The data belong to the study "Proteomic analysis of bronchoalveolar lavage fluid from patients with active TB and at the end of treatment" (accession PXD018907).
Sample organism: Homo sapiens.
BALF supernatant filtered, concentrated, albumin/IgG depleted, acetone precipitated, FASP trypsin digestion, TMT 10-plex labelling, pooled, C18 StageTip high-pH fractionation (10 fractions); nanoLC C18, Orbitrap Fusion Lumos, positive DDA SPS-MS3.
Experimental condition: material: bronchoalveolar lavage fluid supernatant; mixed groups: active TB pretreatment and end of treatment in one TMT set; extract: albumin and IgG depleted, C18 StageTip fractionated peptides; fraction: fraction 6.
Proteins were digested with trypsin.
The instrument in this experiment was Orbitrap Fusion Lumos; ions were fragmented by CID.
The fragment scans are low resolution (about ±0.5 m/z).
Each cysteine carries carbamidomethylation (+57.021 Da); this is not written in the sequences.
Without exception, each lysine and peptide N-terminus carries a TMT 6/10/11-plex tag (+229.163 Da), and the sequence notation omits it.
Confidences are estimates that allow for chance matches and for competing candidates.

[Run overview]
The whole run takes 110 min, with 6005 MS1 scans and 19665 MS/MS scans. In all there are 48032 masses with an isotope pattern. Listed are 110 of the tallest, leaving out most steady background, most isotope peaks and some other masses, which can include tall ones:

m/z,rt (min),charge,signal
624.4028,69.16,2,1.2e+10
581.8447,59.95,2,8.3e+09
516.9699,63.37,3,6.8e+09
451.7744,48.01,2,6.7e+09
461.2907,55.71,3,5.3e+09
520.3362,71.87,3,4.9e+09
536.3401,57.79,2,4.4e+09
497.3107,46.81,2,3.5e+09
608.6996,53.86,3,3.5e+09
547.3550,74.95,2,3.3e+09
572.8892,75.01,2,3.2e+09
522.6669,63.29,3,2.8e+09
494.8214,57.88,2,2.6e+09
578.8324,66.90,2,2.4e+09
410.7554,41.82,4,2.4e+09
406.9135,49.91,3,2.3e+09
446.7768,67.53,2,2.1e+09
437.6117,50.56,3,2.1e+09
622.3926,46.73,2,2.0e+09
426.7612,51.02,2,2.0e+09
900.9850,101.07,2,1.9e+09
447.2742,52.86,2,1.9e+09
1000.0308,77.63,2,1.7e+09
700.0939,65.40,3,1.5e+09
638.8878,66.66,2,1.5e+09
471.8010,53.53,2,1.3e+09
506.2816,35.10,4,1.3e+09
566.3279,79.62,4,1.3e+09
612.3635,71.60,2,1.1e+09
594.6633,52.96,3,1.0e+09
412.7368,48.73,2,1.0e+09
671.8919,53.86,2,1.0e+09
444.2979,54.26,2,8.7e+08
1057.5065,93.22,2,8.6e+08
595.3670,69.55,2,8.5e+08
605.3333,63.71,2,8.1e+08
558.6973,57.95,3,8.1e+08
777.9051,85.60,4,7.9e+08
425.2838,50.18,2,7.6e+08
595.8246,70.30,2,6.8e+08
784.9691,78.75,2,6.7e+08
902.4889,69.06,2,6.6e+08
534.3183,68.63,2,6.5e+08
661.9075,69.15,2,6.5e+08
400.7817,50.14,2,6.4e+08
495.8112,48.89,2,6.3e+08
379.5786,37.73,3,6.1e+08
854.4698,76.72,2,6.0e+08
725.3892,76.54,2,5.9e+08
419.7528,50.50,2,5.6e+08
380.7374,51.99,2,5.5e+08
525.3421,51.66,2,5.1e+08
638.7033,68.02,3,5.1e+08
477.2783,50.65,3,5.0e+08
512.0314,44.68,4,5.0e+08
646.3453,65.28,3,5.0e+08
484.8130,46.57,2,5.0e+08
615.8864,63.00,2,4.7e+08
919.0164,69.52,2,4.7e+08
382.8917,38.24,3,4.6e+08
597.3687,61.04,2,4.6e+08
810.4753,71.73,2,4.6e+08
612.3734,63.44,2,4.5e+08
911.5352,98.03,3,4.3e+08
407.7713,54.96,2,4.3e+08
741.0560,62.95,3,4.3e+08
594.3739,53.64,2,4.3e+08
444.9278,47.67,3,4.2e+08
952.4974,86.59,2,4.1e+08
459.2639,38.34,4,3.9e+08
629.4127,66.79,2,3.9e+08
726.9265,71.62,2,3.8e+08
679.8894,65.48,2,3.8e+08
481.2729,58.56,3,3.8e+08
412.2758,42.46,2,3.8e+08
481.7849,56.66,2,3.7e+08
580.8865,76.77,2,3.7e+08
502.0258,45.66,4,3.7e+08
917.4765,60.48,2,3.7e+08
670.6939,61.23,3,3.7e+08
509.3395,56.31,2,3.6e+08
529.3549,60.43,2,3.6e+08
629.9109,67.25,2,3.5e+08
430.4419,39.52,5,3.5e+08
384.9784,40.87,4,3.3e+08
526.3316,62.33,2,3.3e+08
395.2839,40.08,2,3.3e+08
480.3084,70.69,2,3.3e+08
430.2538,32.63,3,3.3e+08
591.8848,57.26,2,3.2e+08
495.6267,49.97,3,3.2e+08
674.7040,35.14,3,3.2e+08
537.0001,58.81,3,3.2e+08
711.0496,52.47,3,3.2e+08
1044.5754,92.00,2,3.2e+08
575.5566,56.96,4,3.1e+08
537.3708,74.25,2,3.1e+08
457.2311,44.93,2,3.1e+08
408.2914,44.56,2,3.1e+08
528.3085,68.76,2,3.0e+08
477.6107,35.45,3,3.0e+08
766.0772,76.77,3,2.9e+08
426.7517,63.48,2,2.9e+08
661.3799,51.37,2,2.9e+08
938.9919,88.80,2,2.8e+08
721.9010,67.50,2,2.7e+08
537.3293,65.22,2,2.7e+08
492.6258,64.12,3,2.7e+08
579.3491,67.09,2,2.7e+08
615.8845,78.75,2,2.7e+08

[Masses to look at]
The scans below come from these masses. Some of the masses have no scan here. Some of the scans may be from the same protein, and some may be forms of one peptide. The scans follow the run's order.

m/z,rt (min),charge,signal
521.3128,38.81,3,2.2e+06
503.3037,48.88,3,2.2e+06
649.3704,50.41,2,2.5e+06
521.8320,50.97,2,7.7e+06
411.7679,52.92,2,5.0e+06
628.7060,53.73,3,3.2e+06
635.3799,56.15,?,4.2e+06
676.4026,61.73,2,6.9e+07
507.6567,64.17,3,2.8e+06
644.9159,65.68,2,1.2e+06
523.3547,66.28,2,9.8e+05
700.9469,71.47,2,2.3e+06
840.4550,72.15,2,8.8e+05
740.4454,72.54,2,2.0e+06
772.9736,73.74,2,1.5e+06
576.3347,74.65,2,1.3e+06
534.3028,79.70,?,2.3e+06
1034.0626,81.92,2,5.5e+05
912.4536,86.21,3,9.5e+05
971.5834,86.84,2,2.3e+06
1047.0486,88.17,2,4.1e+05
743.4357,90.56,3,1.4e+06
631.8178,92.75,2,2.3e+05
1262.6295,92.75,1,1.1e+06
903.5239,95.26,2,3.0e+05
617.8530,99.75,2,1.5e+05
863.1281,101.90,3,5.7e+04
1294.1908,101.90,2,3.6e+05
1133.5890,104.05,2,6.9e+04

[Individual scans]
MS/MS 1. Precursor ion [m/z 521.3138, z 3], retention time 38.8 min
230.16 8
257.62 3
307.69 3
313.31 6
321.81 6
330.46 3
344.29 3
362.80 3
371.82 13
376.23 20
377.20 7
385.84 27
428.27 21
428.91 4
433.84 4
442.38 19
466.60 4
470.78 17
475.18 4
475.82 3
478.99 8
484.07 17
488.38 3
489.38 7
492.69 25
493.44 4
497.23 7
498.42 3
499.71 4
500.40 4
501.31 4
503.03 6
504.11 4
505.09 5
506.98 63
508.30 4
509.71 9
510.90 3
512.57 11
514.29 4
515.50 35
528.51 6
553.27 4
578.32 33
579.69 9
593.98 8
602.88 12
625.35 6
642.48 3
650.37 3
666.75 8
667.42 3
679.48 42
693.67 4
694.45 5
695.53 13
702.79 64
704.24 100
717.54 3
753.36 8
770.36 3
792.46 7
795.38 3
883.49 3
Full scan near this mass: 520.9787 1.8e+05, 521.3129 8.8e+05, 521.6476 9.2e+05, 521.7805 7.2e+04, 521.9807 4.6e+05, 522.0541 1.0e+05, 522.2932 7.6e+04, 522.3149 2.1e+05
Peak identities: 376.23 is y1 +K; 506.98 is y2 +M; 578.32 is y3 +A; 679.48 is y4 +T; 792.46 is y5 +L; 514.29 is b2 +RQ; 642.48 is b3 +Q; 770.36 is b4 +Q; 385.84 is b4 2+; 883.49 is b5 +L; 442.38 is b5 2+; 492.69 is b6 2+ +T; 593.98 is b8 2+ +AM; 579.69 is y8-H2O 2+; 625.35 is b3-NH3; 753.36 is b4-NH3; 515.50 is prec-H2O 3+; 377.20 is y1 isotope
Possible peptides:
#1 RQQQLTAMK, 99%
Protein: Myosin-9 (MYH9, P35579) (or a close relative)

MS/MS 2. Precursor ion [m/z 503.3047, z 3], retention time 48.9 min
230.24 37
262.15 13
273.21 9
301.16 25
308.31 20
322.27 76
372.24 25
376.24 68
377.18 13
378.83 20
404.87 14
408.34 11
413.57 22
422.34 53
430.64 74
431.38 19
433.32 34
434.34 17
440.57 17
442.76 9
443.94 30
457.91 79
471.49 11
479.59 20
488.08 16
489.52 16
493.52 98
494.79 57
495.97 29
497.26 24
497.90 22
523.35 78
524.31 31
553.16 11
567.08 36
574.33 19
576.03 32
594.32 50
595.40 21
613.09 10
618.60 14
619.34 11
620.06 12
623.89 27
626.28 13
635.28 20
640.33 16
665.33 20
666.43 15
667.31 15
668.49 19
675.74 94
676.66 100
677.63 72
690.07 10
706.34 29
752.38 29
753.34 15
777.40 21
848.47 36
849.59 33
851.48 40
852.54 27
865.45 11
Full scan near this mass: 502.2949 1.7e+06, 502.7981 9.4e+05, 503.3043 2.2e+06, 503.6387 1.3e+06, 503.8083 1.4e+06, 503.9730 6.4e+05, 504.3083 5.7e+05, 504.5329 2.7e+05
Peak identities: 376.24 is y1 +K; 523.35 is y2 +F; 594.32 is y3 +A; 665.33 is y4 +A; 752.38 is y5 +S; 865.45 is y6 +I; 433.32 is y6 2+; 497.90 is y7 2+ +E; 322.27 is b3 2+ +RQE; 378.83 is b4 2+ +I; 422.34 is b5 2+ +S; 457.91 is b6 2+ +A; 493.52 is b7 2+ +A; 567.08 is b8 2+ +F; 626.28 is b3-NH3; 377.18 is y1 isotope; 524.31 is y2 isotope; 595.40 is y3 isotope; 753.34 is y5 isotope
Possible peptides:
#1 RQEISAAFK, 99%
Protein: Annexin A5 (ANXA5, P08758)

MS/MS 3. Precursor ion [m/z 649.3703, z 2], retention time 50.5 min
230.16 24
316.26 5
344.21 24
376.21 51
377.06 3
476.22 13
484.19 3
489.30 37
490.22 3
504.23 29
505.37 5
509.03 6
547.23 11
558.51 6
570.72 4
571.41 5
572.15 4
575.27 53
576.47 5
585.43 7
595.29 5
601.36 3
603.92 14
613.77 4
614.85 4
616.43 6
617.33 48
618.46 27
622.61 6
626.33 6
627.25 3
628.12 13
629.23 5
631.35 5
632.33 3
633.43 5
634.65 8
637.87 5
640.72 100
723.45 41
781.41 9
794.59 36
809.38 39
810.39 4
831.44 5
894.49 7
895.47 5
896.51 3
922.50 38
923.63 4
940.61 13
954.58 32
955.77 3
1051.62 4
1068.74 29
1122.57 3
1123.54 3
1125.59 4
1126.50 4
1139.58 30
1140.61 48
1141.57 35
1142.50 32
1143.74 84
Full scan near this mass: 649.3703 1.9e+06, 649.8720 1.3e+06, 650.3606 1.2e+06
Peak identities: 376.21 is y1 +K; 489.30 is y2 +L; 723.45 is y4 +AY; 794.59 is y5 +A; 954.58 is y6 +C; 344.21 is b1 +N; 504.23 is b2 +C; 575.27 is b3 +A; 809.38 is b5 +AY; 922.50 is b6 +L; 316.26 is a1; 476.22 is a2; 547.23 is a3; 781.41 is a5; 894.49 is a6; 640.72 is prec-H2O 2+; 377.06 is y1 isotope; 490.22 is y2 isotope; 505.37 is b2 isotope; 576.47 is b3 isotope; 810.39 is b5 isotope; 923.63 is b6 isotope; 955.77 is y6 isotope
Possible peptides:
#1 NCAAYLK, 55%
Protein: Myosin-9 (MYH9, P35579) (or a close relative), if the peptide is right

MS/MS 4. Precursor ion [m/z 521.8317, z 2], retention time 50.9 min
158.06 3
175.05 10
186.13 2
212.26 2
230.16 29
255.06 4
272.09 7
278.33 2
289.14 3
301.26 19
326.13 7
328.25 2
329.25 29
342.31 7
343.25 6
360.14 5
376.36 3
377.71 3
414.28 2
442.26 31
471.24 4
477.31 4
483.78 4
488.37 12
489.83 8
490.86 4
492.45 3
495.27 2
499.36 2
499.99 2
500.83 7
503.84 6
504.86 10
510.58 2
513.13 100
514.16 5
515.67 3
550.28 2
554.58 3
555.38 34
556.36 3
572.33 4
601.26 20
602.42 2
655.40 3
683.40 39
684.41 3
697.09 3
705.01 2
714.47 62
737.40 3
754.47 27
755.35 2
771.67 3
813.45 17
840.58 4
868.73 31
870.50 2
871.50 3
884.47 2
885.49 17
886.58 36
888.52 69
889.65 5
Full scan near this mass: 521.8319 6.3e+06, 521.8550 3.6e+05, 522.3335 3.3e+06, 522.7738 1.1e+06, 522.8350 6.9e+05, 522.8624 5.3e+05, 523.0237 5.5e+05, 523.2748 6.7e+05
Peak identities: 175.05 is y1 +R; 289.14 is y2 +N; 360.14 is y3 +A; 488.37 is y4 +Q; 601.26 is y5 +L; 714.47 is y6 +L; 329.25 is b1 +V; 442.26 is b2 +L; 555.38 is b3 +L; 683.40 is b4 +Q; 754.47 is b5 +A; 158.06 is y1-NH3; 272.09 is y2-NH3; 471.24 is y4-NH3; 737.40 is b5-NH3; 301.26 is a1; 414.28 is a2; 655.40 is a4; 513.13 is prec-H2O 2+; 556.36 is b3 isotope; 602.42 is y5 isotope; 684.41 is b4 isotope; 755.35 is b5 isotope
Possible peptides:
#1 VLLQANR, 99%
Protein: Annexin A5 (ANXA5, P08758)

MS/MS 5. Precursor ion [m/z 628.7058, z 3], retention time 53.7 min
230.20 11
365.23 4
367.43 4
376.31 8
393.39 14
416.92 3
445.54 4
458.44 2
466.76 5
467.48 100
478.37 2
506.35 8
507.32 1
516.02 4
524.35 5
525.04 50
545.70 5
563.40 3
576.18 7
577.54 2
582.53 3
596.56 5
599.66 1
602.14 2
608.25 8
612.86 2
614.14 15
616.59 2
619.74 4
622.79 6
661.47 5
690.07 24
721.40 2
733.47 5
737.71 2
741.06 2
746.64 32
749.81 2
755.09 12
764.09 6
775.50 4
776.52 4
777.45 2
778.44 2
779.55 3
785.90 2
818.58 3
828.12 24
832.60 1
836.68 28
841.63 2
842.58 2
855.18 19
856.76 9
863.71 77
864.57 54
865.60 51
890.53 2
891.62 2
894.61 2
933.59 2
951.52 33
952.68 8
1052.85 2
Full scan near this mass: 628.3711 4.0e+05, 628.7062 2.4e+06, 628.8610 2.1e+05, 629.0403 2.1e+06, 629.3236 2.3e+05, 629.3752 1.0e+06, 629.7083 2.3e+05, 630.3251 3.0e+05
Peak identities: 376.31 is y1 +K; 733.47 is y2 +K; 367.43 is y2 2+; 525.04 is y5 2+ +DTV; 582.53 is y6 2+ +D; 661.47 is y8 2+ +GT; 690.07 is y9 2+ +G; 746.64 is y10 2+ +L; 393.39 is b1 +Y; 506.35 is b2 +L; 563.40 is b3 +G; 951.52 is b7; 755.09 is b10 2+ +TVK; 516.02 is y5-H2O 2+; 365.23 is a1; 467.48 is y4 2+ or b7-H2O 2+; 622.79 is prec-H2O 3+; 507.32 is b2 isotope; 952.68 is b7 isotope
Possible peptides:
#1 YLGGTDDTVKK, 99%
Protein: Liver carboxylesterase 1 (CES1, P23141)

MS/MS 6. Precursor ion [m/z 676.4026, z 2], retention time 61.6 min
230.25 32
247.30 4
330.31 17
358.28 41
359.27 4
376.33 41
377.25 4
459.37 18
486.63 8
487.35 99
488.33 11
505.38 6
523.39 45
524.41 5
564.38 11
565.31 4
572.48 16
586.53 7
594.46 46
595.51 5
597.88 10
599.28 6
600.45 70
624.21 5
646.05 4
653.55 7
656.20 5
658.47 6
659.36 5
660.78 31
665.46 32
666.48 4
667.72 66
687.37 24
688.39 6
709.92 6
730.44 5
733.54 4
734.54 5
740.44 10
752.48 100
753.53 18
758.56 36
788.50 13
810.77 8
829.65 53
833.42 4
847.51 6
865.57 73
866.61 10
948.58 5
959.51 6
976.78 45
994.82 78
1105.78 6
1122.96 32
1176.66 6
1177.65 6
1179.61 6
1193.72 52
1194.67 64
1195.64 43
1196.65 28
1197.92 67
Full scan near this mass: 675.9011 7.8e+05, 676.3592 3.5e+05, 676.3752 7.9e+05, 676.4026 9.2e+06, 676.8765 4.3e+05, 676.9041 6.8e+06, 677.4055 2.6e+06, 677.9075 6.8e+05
Relative to scan 2, the neutral mass is about 156.10 Da lighter. Recurring here: that scan's y1, y2, y3, y4, y5 and y6.
Peak identities: 376.33 is y1 +K; 523.39 is y2 +F; 594.46 is y3 +A; 665.46 is y4 +A; 752.48 is y5 +S; 865.57 is y6 +I; 994.82 is y7 +E; 358.28 is b1 +Q; 487.35 is b2 +E; 600.45 is b3 +I; 687.37 is b4 +S; 758.56 is b5 +A; 829.65 is b6 +A; 505.38 is y2-H2O; 734.54 is y5-H2O; 847.51 is y6-H2O; 740.44 is b5-H2O; 959.51 is b7-NH3; 330.31 is a1; 459.37 is a2; 572.48 is a3; 730.44 is a5; 948.58 is a7; 667.72 is prec-H2O 2+; 377.25 is y1 isotope; 488.33 is b2 isotope; 524.41 is y2 isotope; 595.51 is y3 isotope; 666.48 is y4 isotope; 688.39 is b4 isotope; 753.53 is y5 isotope; 866.61 is y6 isotope
Possible peptides:
#1 QEISAAFK, 99%
Protein: Annexin A5 (ANXA5, P08758)

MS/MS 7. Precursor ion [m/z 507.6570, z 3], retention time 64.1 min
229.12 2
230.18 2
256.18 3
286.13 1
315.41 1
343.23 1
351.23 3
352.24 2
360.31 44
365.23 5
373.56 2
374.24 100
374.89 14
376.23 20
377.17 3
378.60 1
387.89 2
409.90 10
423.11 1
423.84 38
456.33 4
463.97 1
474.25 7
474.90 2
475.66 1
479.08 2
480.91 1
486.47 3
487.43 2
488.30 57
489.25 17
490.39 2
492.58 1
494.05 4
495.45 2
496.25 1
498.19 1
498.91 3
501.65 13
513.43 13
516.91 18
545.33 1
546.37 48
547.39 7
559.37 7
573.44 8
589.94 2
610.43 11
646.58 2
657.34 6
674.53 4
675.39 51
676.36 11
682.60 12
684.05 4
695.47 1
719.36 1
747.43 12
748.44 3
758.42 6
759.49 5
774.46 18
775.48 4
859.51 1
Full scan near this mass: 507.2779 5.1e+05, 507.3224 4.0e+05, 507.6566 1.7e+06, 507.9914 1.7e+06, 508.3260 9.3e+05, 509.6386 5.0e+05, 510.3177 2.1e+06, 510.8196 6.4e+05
Peak identities: 376.23 is y1 +K; 546.37 is y3 +GL; 675.39 is y4 +E; 774.46 is y5 +V; 589.94 is y9 2+; 513.43 is b3 +LLG; 610.43 is b4 +P; 747.43 is b5 +H; 374.24 is b5 2+; 423.84 is b6 2+ +V; 488.30 is b7 2+ +E; 516.91 is b8 2+ +G; 573.44 is b9 2+ +L; 657.34 is y4-H2O; 365.23 is b5-H2O 2+; 501.65 is prec-H2O 3+; 377.17 is y1 isotope; 547.39 is y3 isotope; 676.36 is y4 isotope; 748.44 is b5 isotope; 775.48 is y5 isotope
Possible peptides:
#1 LLGPHVEGLK, 99%
Protein: Mesothelin (MSLN, Q13421)

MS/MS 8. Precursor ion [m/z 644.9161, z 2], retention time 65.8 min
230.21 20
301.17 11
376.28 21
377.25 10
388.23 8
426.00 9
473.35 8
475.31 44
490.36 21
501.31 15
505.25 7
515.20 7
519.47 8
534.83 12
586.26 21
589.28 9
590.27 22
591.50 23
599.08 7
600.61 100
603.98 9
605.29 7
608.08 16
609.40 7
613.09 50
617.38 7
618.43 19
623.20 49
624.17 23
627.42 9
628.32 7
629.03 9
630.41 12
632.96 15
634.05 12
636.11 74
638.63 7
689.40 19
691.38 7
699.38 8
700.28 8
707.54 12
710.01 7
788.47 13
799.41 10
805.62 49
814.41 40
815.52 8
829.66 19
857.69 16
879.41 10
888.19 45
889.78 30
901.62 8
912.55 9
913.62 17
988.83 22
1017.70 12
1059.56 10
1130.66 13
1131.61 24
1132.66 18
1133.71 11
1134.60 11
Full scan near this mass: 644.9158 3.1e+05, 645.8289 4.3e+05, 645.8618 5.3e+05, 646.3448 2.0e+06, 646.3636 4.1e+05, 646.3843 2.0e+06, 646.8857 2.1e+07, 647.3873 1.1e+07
Peak identities: 376.28 is y1 +K; 475.31 is y2 +V; 590.27 is y3 +D; 689.40 is y4 +V; 788.47 is y5 +V; 901.62 is y6 +L; 388.23 is b2 +SA; 501.31 is b3 +L; 699.38 is b5 +VV; 814.41 is b6 +D; 913.62 is b7 +V; 473.35 is a3; 636.11 is prec-H2O 2+; 815.52 is b6 isotope
Possible peptides:
#1 SALVVDVK, 98%
Protein: Thymidine phosphorylase (TYMP, P19971)

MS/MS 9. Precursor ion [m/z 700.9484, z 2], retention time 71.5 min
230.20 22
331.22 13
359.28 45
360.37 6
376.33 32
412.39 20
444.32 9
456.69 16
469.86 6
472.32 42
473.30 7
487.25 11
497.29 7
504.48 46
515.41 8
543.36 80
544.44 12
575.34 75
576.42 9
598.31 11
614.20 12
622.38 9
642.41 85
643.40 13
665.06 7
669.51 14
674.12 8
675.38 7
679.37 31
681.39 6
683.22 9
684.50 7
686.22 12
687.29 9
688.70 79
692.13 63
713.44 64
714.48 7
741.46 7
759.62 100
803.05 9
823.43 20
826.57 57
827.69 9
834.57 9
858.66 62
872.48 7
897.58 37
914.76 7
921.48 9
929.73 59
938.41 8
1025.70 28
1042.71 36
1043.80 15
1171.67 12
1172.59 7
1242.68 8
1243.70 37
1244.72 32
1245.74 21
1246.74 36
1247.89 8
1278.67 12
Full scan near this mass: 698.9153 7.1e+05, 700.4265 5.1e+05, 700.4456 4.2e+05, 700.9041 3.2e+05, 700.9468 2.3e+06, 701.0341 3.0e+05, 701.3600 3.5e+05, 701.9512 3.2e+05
Peak identities: 376.33 is y1 +K; 504.48 is y2 +Q; 575.34 is y3 +A; 688.70 is y4 +L; 759.62 is y5 +A; 858.66 is y6 +V; 929.73 is y7 +A; 1042.71 is y8 +L; 359.28 is b1 +E; 472.32 is b2 +L; 543.36 is b3 +A; 642.41 is b4 +V; 713.44 is b5 +A; 826.57 is b6 +L; 897.58 is b7 +A; 1025.70 is b8 +Q; 741.46 is y5-H2O; 331.22 is a1; 444.32 is a2; 515.41 is a3; 692.13 is prec-H2O 2+; 360.37 is b1 isotope; 473.30 is b2 isotope; 544.44 is b3 isotope; 576.42 is y3 isotope; 643.40 is b4 isotope; 714.48 is b5 isotope; 827.69 is b6 isotope; 1043.80 is y8 isotope
Possible peptides:
#1 ELAVALAQK, 99%
Protein: Mesothelin (MSLN, Q13421)

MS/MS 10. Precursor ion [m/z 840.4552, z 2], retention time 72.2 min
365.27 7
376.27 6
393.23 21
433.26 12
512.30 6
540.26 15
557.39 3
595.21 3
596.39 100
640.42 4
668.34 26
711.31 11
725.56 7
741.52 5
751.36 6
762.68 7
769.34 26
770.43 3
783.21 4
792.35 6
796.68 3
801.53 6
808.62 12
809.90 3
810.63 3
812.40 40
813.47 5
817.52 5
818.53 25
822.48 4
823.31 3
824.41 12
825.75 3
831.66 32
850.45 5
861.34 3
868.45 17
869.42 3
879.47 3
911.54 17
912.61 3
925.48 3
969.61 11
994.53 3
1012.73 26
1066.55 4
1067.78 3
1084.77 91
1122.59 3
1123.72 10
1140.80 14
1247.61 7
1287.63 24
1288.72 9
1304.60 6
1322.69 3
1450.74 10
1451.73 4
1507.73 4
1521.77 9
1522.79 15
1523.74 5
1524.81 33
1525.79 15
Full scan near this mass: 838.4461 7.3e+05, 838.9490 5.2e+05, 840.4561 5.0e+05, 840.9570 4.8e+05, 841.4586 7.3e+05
Peak identities: 376.27 is y1 +K; 433.26 is y2 +G; 596.39 is y3 +Y; 711.31 is y4 +D; 812.40 is y5 +T; 911.54 is y6 +V; 1012.73 is y7 +T; 1287.63 is y9 +FQ; 393.23 is b1 +Y; 540.26 is b2 +F; 668.34 is b3 +Q; 769.34 is b4 +T; 868.45 is b5 +V; 969.61 is b6 +T; 1247.61 is b8 +DY; 1304.60 is b9 +G; 994.53 is y7-H2O; 1122.59 is y8-H2O; 751.36 is b4-H2O; 850.45 is b5-H2O; 1066.55 is b7-H2O; 365.27 is a1; 512.30 is a2; 640.42 is a3; 741.52 is a4; 831.66 is prec-H2O 2+; 770.43 is b4 isotope; 813.47 is y5 isotope; 869.42 is b5 isotope; 912.61 is y6 isotope; 1288.72 is y9 isotope
Possible peptides:
#1 YFQTVTDYGK, 99%
Protein: Apolipoprotein A-II (APOA2, P02652)

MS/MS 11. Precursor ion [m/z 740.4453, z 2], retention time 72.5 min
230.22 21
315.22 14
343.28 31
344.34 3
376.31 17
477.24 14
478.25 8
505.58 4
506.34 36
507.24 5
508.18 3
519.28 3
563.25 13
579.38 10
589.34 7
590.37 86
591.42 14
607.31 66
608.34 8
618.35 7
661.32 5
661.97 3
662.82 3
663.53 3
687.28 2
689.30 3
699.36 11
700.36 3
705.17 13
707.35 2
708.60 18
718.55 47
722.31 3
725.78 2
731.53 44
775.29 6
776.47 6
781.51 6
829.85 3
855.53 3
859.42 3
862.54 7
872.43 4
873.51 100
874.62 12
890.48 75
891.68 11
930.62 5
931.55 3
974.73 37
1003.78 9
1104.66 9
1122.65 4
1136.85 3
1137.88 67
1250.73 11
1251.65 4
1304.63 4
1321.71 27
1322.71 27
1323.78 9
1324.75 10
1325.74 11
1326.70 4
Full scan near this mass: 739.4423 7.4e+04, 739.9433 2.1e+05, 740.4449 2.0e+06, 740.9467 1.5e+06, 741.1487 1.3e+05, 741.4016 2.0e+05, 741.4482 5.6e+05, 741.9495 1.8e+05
Peak identities: 376.31 is y1 +K; 477.24 is y2 +T; 590.37 is y3 +L; 776.47 is y5 +AD; 873.51 is y6 +P; 974.73 is y7 +T; 1137.88 is y8 +Y; 343.28 is b1 +I; 506.34 is b2 +Y; 607.31 is b3 +T; 890.48 is b6 +PAD; 1104.66 is b8 +LT; 855.53 is y6-H2O; 589.34 is b3-H2O; 872.43 is b6-H2O; 315.22 is a1; 579.38 is a3; 862.54 is a6; 731.53 is prec-H2O 2+; 507.24 is b2 isotope; 591.42 is y3 isotope; 608.34 is b3 isotope; 874.62 is y6 isotope; 891.68 is b6 isotope
Possible peptides:
#1 IYTPADLTK, 99%
Protein: Liver carboxylesterase 1 (CES1, P23141) (or a close relative)

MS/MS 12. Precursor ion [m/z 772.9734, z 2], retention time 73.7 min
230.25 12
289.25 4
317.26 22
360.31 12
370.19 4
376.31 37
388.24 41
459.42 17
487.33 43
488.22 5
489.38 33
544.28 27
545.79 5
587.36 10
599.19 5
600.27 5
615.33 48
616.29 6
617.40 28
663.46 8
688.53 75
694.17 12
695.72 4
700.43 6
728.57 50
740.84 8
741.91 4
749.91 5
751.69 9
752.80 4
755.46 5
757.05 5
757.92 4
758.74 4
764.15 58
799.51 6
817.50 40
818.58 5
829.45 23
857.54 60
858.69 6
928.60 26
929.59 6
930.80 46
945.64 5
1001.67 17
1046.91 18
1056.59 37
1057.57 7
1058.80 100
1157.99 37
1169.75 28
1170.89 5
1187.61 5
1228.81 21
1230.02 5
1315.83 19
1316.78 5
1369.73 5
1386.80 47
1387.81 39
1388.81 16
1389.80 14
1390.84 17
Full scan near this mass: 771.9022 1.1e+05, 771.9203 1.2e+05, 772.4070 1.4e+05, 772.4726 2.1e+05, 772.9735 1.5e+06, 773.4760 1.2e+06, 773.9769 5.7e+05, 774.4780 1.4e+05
Peak identities: 376.31 is y1 +K; 489.38 is y2 +L; 617.40 is y3 +Q; 688.53 is y4 +A; 817.50 is y5 +E; 930.80 is y6 +L; 1001.67 is y7 +A; 1058.80 is y8 +G; 1228.81 is y10 +AV; 317.26 is b1 +S; 388.24 is b2 +A; 487.33 is b3 +V; 544.28 is b4 +G; 615.33 is b5 +A; 728.57 is b6 +L; 857.54 is b7 +E; 928.60 is b8 +A; 1056.59 is b9 +Q; 1169.75 is b10 +L; 799.51 is y5-H2O; 370.19 is b2-H2O; 289.25 is a1; 360.31 is a2; 459.42 is a3; 587.36 is a5; 700.43 is a6; 829.45 is a7; 764.15 is prec-H2O 2+; 488.22 is b3 isotope; 616.29 is b5 isotope; 818.58 is y5 isotope; 858.69 is b7 isotope; 929.59 is b8 isotope; 1057.57 is b9 isotope; 1170.89 is b10 isotope
Possible peptides:
#1 SAVGALEAQLK, 99%
Protein: Cathepsin S (CTSS, P25774)

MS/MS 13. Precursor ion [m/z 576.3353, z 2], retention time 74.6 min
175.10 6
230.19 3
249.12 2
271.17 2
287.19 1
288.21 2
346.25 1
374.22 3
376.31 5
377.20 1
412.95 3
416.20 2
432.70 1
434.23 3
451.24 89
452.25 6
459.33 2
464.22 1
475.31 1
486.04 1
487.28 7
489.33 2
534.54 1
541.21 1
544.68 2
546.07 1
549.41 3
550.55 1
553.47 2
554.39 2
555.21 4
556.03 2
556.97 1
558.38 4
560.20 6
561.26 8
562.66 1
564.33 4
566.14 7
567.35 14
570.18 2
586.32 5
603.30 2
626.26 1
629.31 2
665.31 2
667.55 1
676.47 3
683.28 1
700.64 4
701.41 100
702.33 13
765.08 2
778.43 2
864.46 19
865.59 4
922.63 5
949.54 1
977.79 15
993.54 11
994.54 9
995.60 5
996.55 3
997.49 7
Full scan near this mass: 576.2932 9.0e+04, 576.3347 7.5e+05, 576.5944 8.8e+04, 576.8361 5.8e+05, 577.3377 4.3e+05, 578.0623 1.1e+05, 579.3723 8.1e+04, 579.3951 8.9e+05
Peak identities: 175.10 is y1 +R; 288.21 is y2 +L; 451.24 is y3 +Y; 665.31 is y5 +VD; 778.43 is y6 +L; 374.22 is b2 +GS; 487.28 is b3 +L; 586.32 is b4 +V; 701.41 is b5 +D; 864.46 is b6 +Y; 271.17 is y2-NH3; 434.23 is y3-NH3; 558.38 is a4; 567.35 is prec-H2O 2+; 452.25 is y3 isotope; 702.33 is b5 isotope
Possible peptides:
#1 GSLVDYLR, 99%
Protein: Tyrosine-protein kinase CSK (CSK, P41240)

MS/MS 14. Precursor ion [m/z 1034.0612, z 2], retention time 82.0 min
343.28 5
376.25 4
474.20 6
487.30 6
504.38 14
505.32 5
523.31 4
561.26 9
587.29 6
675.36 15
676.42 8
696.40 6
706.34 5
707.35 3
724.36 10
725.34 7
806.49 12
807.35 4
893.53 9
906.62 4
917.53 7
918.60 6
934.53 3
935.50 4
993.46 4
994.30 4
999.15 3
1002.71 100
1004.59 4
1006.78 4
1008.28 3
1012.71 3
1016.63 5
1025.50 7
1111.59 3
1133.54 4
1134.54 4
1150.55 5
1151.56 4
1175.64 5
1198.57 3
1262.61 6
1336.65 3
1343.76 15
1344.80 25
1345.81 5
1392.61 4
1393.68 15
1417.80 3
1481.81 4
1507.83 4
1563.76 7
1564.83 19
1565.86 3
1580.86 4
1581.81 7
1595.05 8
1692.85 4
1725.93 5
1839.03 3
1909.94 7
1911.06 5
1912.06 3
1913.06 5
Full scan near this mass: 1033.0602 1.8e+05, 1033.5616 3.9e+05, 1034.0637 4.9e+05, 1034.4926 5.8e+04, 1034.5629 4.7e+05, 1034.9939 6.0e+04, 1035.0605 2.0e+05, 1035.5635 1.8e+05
Peak identities: 376.25 is y1 +K; 504.38 is y2 +Q; 917.53 is y6; 1133.54 is y8 +SE; 1343.76 is y10 +PL; 343.28 is b1 +L; 474.20 is b2 +M; 561.26 is b3 +S; 724.36 is b4 +Y; 934.53 is b6 +PL; 1150.55 is b8 +SE; 1563.76 is b12; 487.30 is y2-NH3; 706.34 is b4-H2O; 696.40 is a4; 906.62 is a6; 505.32 is y2 isotope; 1151.56 is b8 isotope
Possible peptides:
#1 LMSYPLSEGQLDQK, 99%
Protein: Liver carboxylesterase 1 (CES1, P23141)

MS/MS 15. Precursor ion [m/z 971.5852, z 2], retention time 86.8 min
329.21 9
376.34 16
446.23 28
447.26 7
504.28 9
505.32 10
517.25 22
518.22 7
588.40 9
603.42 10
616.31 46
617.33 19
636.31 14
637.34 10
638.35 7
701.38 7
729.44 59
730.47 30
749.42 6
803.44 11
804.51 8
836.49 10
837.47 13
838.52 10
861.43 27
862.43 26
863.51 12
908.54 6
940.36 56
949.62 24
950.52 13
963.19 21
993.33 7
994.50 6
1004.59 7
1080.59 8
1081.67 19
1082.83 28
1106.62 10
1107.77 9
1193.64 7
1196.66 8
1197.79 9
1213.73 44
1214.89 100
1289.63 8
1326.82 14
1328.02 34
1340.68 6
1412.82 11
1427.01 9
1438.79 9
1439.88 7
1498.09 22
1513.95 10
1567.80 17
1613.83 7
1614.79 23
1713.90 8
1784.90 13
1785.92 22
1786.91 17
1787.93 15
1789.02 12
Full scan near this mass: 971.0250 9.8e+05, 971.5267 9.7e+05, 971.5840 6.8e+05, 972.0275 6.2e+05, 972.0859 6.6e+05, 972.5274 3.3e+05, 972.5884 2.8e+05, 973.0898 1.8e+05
Peak identities: 376.34 is y1 +K; 504.28 is y2 +Q; 603.42 is y3 +V; 803.44 is y5 +AE; 1213.73 is y9; 1326.82 is y10 +L; 749.42 is y12 2+ +AV; 446.23 is b2 +TD; 517.25 is b3 +A; 616.31 is b4 +V; 729.44 is b5 +L; 1438.79 is b12; 1196.66 is y9-NH3; 1193.64 is b10-NH3; 588.40 is a4; 701.38 is a5; 447.26 is b2 isotope; 518.22 is b3 isotope; 617.33 is b4 isotope; 730.47 is b5 isotope; 1439.88 is b12 isotope
Possible peptides:
#1 TDAVLPLTVAEVQK, 99%
Protein: Mesothelin (MSLN, Q13421)

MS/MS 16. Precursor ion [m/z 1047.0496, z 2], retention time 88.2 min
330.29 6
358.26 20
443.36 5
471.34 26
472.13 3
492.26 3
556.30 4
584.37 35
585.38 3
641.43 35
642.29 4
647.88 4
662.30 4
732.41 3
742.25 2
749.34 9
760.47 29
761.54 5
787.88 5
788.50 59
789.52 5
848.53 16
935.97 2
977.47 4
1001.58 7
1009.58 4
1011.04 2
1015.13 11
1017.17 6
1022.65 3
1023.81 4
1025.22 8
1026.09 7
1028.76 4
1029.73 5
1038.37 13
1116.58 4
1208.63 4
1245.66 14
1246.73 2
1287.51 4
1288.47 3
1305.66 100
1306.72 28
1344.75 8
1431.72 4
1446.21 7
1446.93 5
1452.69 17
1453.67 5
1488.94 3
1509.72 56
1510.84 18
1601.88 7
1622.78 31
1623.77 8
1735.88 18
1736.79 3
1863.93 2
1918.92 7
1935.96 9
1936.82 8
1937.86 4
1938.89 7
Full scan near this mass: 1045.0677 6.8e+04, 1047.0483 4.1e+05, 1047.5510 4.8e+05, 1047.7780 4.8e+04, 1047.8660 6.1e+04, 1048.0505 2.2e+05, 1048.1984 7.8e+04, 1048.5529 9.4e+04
Peak identities: 492.26 is y4; 662.30 is y6 +GL; 749.34 is y7 +S; 848.53 is y8 +V; 977.47 is y9 +E; 1208.63 is y11 +CA; 1305.66 is y12 +P; 1452.69 is y13 +F; 1509.72 is y14 +G; 1622.78 is y15 +L; 1735.88 is y16 +L; 358.26 is b1 +Q; 471.34 is b2 +L; 584.37 is b3 +L; 641.43 is b4 +G; 788.50 is b5 +F; 1116.58 is b8 +PCA; 1245.66 is b9 +E; 1344.75 is b10 +V; 1431.72 is b11 +S; 1488.94 is b12 +G; 1601.88 is b13 +L; 1918.92 is b16 +STE; 732.41 is y7-NH3; 1287.51 is y12-H2O; 330.29 is a1; 443.36 is a2; 556.30 is a3; 760.47 is a5; 1038.37 is prec-H2O 2+; 585.38 is b3 isotope; 642.29 is b4 isotope; 789.52 is b5 isotope; 1246.73 is b9 isotope; 1288.47 is y12-H2O isotope; 1306.72 is y12 isotope; 1453.67 is y13 isotope; 1510.84 is y14 isotope; 1623.77 is y15 isotope; 1736.79 is y16 isotope
Possible peptides:
#1 QLLGFPCAEVSGLSTER, 99%
Protein: Mesothelin (MSLN, Q13421)

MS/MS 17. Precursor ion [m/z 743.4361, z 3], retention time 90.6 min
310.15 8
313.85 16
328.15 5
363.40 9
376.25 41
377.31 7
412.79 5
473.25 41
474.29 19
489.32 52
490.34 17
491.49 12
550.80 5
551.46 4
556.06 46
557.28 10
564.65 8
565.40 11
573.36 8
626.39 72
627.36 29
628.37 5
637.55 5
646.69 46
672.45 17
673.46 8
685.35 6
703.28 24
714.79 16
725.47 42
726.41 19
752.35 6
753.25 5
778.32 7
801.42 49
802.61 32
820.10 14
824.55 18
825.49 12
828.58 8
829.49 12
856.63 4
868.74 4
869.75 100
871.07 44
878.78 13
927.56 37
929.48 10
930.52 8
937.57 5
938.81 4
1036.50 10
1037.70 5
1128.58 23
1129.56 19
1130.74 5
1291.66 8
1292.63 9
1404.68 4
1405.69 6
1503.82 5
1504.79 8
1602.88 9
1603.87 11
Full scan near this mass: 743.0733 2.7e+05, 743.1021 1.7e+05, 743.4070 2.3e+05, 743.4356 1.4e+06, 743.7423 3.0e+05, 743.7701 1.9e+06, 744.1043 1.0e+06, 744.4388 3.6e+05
Peak identities: 376.25 is y1 +K; 489.32 is y2 +L; 626.39 is y3 +H; 313.85 is y3 2+; 725.47 is y4 +V; 363.40 is y4 2+; 824.55 is y5 +V; 412.79 is y5 2+; 937.57 is y6 +L; 550.80 is y7 2+ +Y; 714.79 is y10 2+ +PTE; 828.58 is y12 2+ +VE; 573.36 is b3 +TEL; 672.45 is b4 +V; 801.42 is b5 +E; 1128.58 is b8 +PTE; 564.65 is b8 2+; 1291.66 is b9 +Y; 646.69 is b9 2+; 1404.68 is b10 +L; 703.28 is b10 2+; 1503.82 is b11 +V; 752.35 is b11 2+; 1602.88 is b12 +V; 556.06 is b8-H2O 2+; 637.55 is b9-H2O 2+; 377.31 is y1 isotope; 490.34 is y2 isotope; 627.36 is y3 isotope; 673.46 is b4 isotope; 726.41 is y4 isotope; 802.61 is b5 isotope; 825.49 is y5 isotope; 1129.56 is b8 isotope
Possible peptides:
#1 TELVEPTEYLVVHLK, 99%
Protein: Aminopeptidase N (ANPEP, P15144)

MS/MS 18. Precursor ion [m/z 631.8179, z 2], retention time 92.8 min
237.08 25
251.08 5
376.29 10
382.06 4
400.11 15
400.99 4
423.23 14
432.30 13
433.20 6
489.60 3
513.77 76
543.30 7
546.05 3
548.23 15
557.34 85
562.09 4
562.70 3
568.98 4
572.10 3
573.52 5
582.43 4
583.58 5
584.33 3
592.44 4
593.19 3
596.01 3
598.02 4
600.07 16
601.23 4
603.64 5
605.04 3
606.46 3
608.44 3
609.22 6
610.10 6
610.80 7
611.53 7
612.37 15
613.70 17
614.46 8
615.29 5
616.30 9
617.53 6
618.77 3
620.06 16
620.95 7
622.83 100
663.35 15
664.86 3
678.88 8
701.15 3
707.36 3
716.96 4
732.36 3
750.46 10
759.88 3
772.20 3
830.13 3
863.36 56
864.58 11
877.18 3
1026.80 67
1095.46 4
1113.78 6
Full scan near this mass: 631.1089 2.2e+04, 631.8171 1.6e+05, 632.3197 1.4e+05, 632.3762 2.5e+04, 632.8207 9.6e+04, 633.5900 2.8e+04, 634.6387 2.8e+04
Peak identities: 237.08 is y2 +SM; 400.11 is y3 +Y; 600.07 is y5 +SL; 772.20 is y7 +AT; 663.35 is b4; 750.46 is b5 +S; 863.36 is b6 +L; 1026.80 is b7 +Y; 382.06 is y3-H2O; 732.36 is b5-H2O; 1095.46 is b8-H2O; 622.83 is prec-H2O 2+; 400.99 is y3 isotope; 601.23 is y5 isotope
Possible peptides:
#1 NFATSLYSM, 99%
Protein: Annexin A5 (ANXA5, P08758)

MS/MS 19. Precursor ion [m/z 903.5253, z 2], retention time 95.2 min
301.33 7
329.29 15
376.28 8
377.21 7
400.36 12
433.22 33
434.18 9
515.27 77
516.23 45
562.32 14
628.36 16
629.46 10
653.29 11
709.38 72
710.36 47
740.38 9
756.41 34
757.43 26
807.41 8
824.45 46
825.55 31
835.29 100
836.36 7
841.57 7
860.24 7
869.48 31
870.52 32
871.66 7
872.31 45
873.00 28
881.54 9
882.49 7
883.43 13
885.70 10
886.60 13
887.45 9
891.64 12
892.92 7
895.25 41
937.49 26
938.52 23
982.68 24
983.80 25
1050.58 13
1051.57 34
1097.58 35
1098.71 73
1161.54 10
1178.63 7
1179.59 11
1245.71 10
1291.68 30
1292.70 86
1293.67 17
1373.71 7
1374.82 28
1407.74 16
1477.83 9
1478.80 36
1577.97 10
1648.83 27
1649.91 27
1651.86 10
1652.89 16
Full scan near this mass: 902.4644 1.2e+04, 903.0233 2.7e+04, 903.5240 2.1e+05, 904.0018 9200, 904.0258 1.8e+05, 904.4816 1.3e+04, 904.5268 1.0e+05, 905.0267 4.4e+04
Peak identities: 376.28 is y1 +K; 433.22 is y2 +G; 562.32 is y3 +E; 709.38 is y4 +F; 824.45 is y5 +D; 937.49 is y6 +I; 1050.58 is y7 +L; 1178.63 is y8 +Q; 1291.68 is y9 +L; 1477.83 is y11 +AD; 329.29 is b1 +V; 400.36 is b2 +A; 515.27 is b3 +D; 628.36 is b4 +L; 756.41 is b5 +Q; 869.48 is b6 +L; 982.68 is b7 +I; 1097.58 is b8 +D; 1373.71 is b10 +FE; 807.41 is y5-NH3; 1161.54 is y8-NH3; 301.33 is a1; 841.57 is a6; 434.18 is y2 isotope; 825.55 is y5 isotope
Possible peptides:
#1 VADLQLIDFEGK, 99%
Protein: Calcium-binding protein 39 (CAB39, Q9Y376)

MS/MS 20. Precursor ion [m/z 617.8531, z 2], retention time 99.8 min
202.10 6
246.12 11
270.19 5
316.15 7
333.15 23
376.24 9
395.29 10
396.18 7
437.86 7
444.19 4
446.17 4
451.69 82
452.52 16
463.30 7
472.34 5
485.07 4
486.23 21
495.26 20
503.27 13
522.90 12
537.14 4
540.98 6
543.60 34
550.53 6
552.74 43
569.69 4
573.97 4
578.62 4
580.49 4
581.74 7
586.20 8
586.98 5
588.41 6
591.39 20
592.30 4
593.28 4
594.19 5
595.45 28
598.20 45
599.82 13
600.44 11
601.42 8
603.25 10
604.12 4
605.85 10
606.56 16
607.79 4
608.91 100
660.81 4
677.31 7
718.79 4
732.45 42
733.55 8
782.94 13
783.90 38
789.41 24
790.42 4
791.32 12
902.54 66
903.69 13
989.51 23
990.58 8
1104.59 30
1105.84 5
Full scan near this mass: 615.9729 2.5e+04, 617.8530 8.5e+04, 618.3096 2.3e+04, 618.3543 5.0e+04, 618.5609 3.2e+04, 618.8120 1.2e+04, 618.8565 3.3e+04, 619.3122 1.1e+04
Peak identities: 246.12 is y2 +NI; 333.15 is y3 +S; 446.17 is y4 +L; 503.27 is y5 +G; 472.34 is b3 +QGG; 732.45 is b5 +FL; 789.41 is b6 +G; 902.54 is b7 +L; 989.51 is b8 +S; 316.15 is y3-NH3; 486.23 is y5-NH3; 444.19 is a3; 591.39 is a4; 608.91 is prec-H2O 2+; 733.55 is b5 isotope; 790.42 is b6 isotope; 903.69 is b7 isotope; 990.58 is b8 isotope
Possible peptides:
#1 QGGFLGLSNI, 99%
Protein: Mucin-1 (MUC1, P15941)

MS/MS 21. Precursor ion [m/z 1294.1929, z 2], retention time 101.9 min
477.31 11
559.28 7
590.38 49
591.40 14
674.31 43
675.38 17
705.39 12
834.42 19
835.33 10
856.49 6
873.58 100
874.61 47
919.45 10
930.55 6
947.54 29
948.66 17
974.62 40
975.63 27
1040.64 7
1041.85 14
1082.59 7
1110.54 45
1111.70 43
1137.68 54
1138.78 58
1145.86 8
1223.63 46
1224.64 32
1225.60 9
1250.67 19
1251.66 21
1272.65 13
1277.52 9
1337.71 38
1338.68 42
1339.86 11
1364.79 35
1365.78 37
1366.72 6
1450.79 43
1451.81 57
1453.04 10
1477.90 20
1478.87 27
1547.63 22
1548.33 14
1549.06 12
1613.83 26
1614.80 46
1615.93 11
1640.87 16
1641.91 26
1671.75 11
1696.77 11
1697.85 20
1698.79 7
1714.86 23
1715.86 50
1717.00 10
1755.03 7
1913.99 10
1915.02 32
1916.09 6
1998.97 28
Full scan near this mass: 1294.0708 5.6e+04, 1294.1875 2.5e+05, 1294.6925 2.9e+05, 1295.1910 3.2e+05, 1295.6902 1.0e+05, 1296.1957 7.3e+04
Relative to scan 11, the neutral mass is about 1107.50 Da heavier. Recurring here: that scan's y2, y3, y6, y7 and y8. Shifted by that mass: scan 11's b1 to 1450.79 (b10 here), b2 to 1613.83 (b11 here), b3 to 1714.86 (b12 here).
Peak identities: 477.31 is y2 +TK; 590.38 is y3 +L; 705.39 is y4 +D; 873.58 is y6 +PA; 974.62 is y7 +T; 1137.68 is y8 +Y; 1250.67 is y9 +I; 1364.79 is y10 +N; 1477.90 is y11 +L; 1640.87 is y12 +Y; 1913.99 is y14 +CL; 559.28 is b3 +LSE; 674.31 is b4 +D; 834.42 is b5 +C; 947.54 is b6 +L; 1110.54 is b7 +Y; 1223.63 is b8 +L; 1337.71 is b9 +N; 1450.79 is b10 +I; 1613.83 is b11 +Y; 1714.86 is b12 +T; 856.49 is y6-NH3; 930.55 is b6-NH3; 1697.85 is b12-NH3; 919.45 is a6; 1082.59 is a7; 591.40 is y3 isotope; 675.38 is b4 isotope; 835.33 is b5 isotope; 874.61 is y6 isotope; 948.66 is b6 isotope; 975.63 is y7 isotope; 1224.64 is b8 isotope; 1365.78 is y10 isotope; 1698.79 is b12-NH3 isotope
Possible peptides:
#1 LSEDCLYLNIYTPADLTK, 99%
Protein: Liver carboxylesterase 1 (CES1, P23141) (or a close relative)

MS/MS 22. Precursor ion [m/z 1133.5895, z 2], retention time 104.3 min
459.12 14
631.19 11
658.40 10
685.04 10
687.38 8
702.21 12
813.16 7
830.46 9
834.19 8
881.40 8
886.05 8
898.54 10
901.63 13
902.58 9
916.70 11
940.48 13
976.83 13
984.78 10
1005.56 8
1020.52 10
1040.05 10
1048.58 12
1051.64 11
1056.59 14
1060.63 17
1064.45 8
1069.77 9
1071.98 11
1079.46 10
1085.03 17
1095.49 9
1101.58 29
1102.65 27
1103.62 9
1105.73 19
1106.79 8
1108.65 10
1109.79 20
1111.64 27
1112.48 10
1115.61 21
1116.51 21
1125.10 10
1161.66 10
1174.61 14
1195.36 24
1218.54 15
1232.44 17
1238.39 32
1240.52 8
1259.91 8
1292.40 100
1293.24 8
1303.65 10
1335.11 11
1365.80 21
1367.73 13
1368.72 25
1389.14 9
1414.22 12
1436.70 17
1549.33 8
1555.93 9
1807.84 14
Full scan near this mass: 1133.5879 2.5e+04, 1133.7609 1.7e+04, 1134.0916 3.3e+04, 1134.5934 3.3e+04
Peak identities: 834.19 is y7; 1105.73 is y10 +AEA; 1218.54 is y11 +L; 1365.80 is y12 +F; 1436.70 is y13 +A; 1807.84 is y17; 459.12 is b2 +ND; 631.19 is b4 +AT; 702.21 is b5 +A; 830.46 is b6 +Q; 901.63 is b7 +A; 1048.58 is b8 +F; 1161.66 is b9 +L; 1232.44 is b10 +A; 813.16 is b6-NH3; 1020.52 is a8; 902.58 is b7 isotope; 1106.79 is y10 isotope
Possible peptides:
#1 NDATAQAFLAEASVMTQLR, 99%
Protein: Tyrosine-protein kinase CSK (CSK, P41240)

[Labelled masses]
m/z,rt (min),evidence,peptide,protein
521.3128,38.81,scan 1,RQQQLTAMK,MYH9 (or a close relative)
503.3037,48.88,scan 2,RQEISAAFK,ANXA5
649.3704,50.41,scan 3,NCAAYLK (uncertain),"MYH9 (or a close relative), if the peptide is right"
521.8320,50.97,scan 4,VLLQANR,ANXA5
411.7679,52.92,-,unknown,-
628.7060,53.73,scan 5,YLGGTDDTVKK,CES1
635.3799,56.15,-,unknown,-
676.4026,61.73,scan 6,QEISAAFK,ANXA5
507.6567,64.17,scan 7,LLGPHVEGLK,MSLN
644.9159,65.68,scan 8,SALVVDVK,TYMP
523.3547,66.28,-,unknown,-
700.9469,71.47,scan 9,ELAVALAQK,MSLN
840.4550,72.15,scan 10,YFQTVTDYGK,APOA2
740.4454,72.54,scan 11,IYTPADLTK,CES1 (or a close relative)
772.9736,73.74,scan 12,SAVGALEAQLK,CTSS
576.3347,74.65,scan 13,GSLVDYLR,CSK
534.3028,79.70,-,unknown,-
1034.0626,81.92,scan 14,LMSYPLSEGQLDQK,CES1
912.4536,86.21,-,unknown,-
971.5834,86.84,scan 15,TDAVLPLTVAEVQK,MSLN
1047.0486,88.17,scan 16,QLLGFPCAEVSGLSTER,MSLN
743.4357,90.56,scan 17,TELVEPTEYLVVHLK,ANPEP
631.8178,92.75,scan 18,NFATSLYSM,ANXA5
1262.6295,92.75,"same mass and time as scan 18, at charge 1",NFATSLYSM,ANXA5
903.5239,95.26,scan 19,VADLQLIDFEGK,CAB39
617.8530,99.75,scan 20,QGGFLGLSNI,MUC1
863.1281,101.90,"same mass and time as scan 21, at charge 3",LSEDCLYLNIYTPADLTK,CES1 (or a close relative)
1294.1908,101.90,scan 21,LSEDCLYLNIYTPADLTK,CES1 (or a close relative)
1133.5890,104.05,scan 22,NDATAQAFLAEASVMTQLR,CSK

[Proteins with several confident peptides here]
- Scans 2, 4, 6 and 18: 4 peptides of Annexin A5 (ANXA5, P08758). These scans cover residues 50-58, 155-161 and 291-299 of its 320 residues.
- Scans 5, 11, 14 and 21: 4 peptides of Liver carboxylesterase 1 (CES1, P23141). These scans cover residues 112-129, 363-376 and 403-413 of its 567 residues. 2 of the peptides could also come from a close relative.
- Scans 7, 9, 15 and 16: 4 peptides of Mesothelin (MSLN, Q13421). These scans cover residues 65-81, 84-92 and 536-559 of its 630 residues.
- Scans 13 and 22: 2 peptides of Tyrosine-protein kinase CSK (CSK, P41240). These scans cover residues 226-244 and 272-279 of its 450 residues.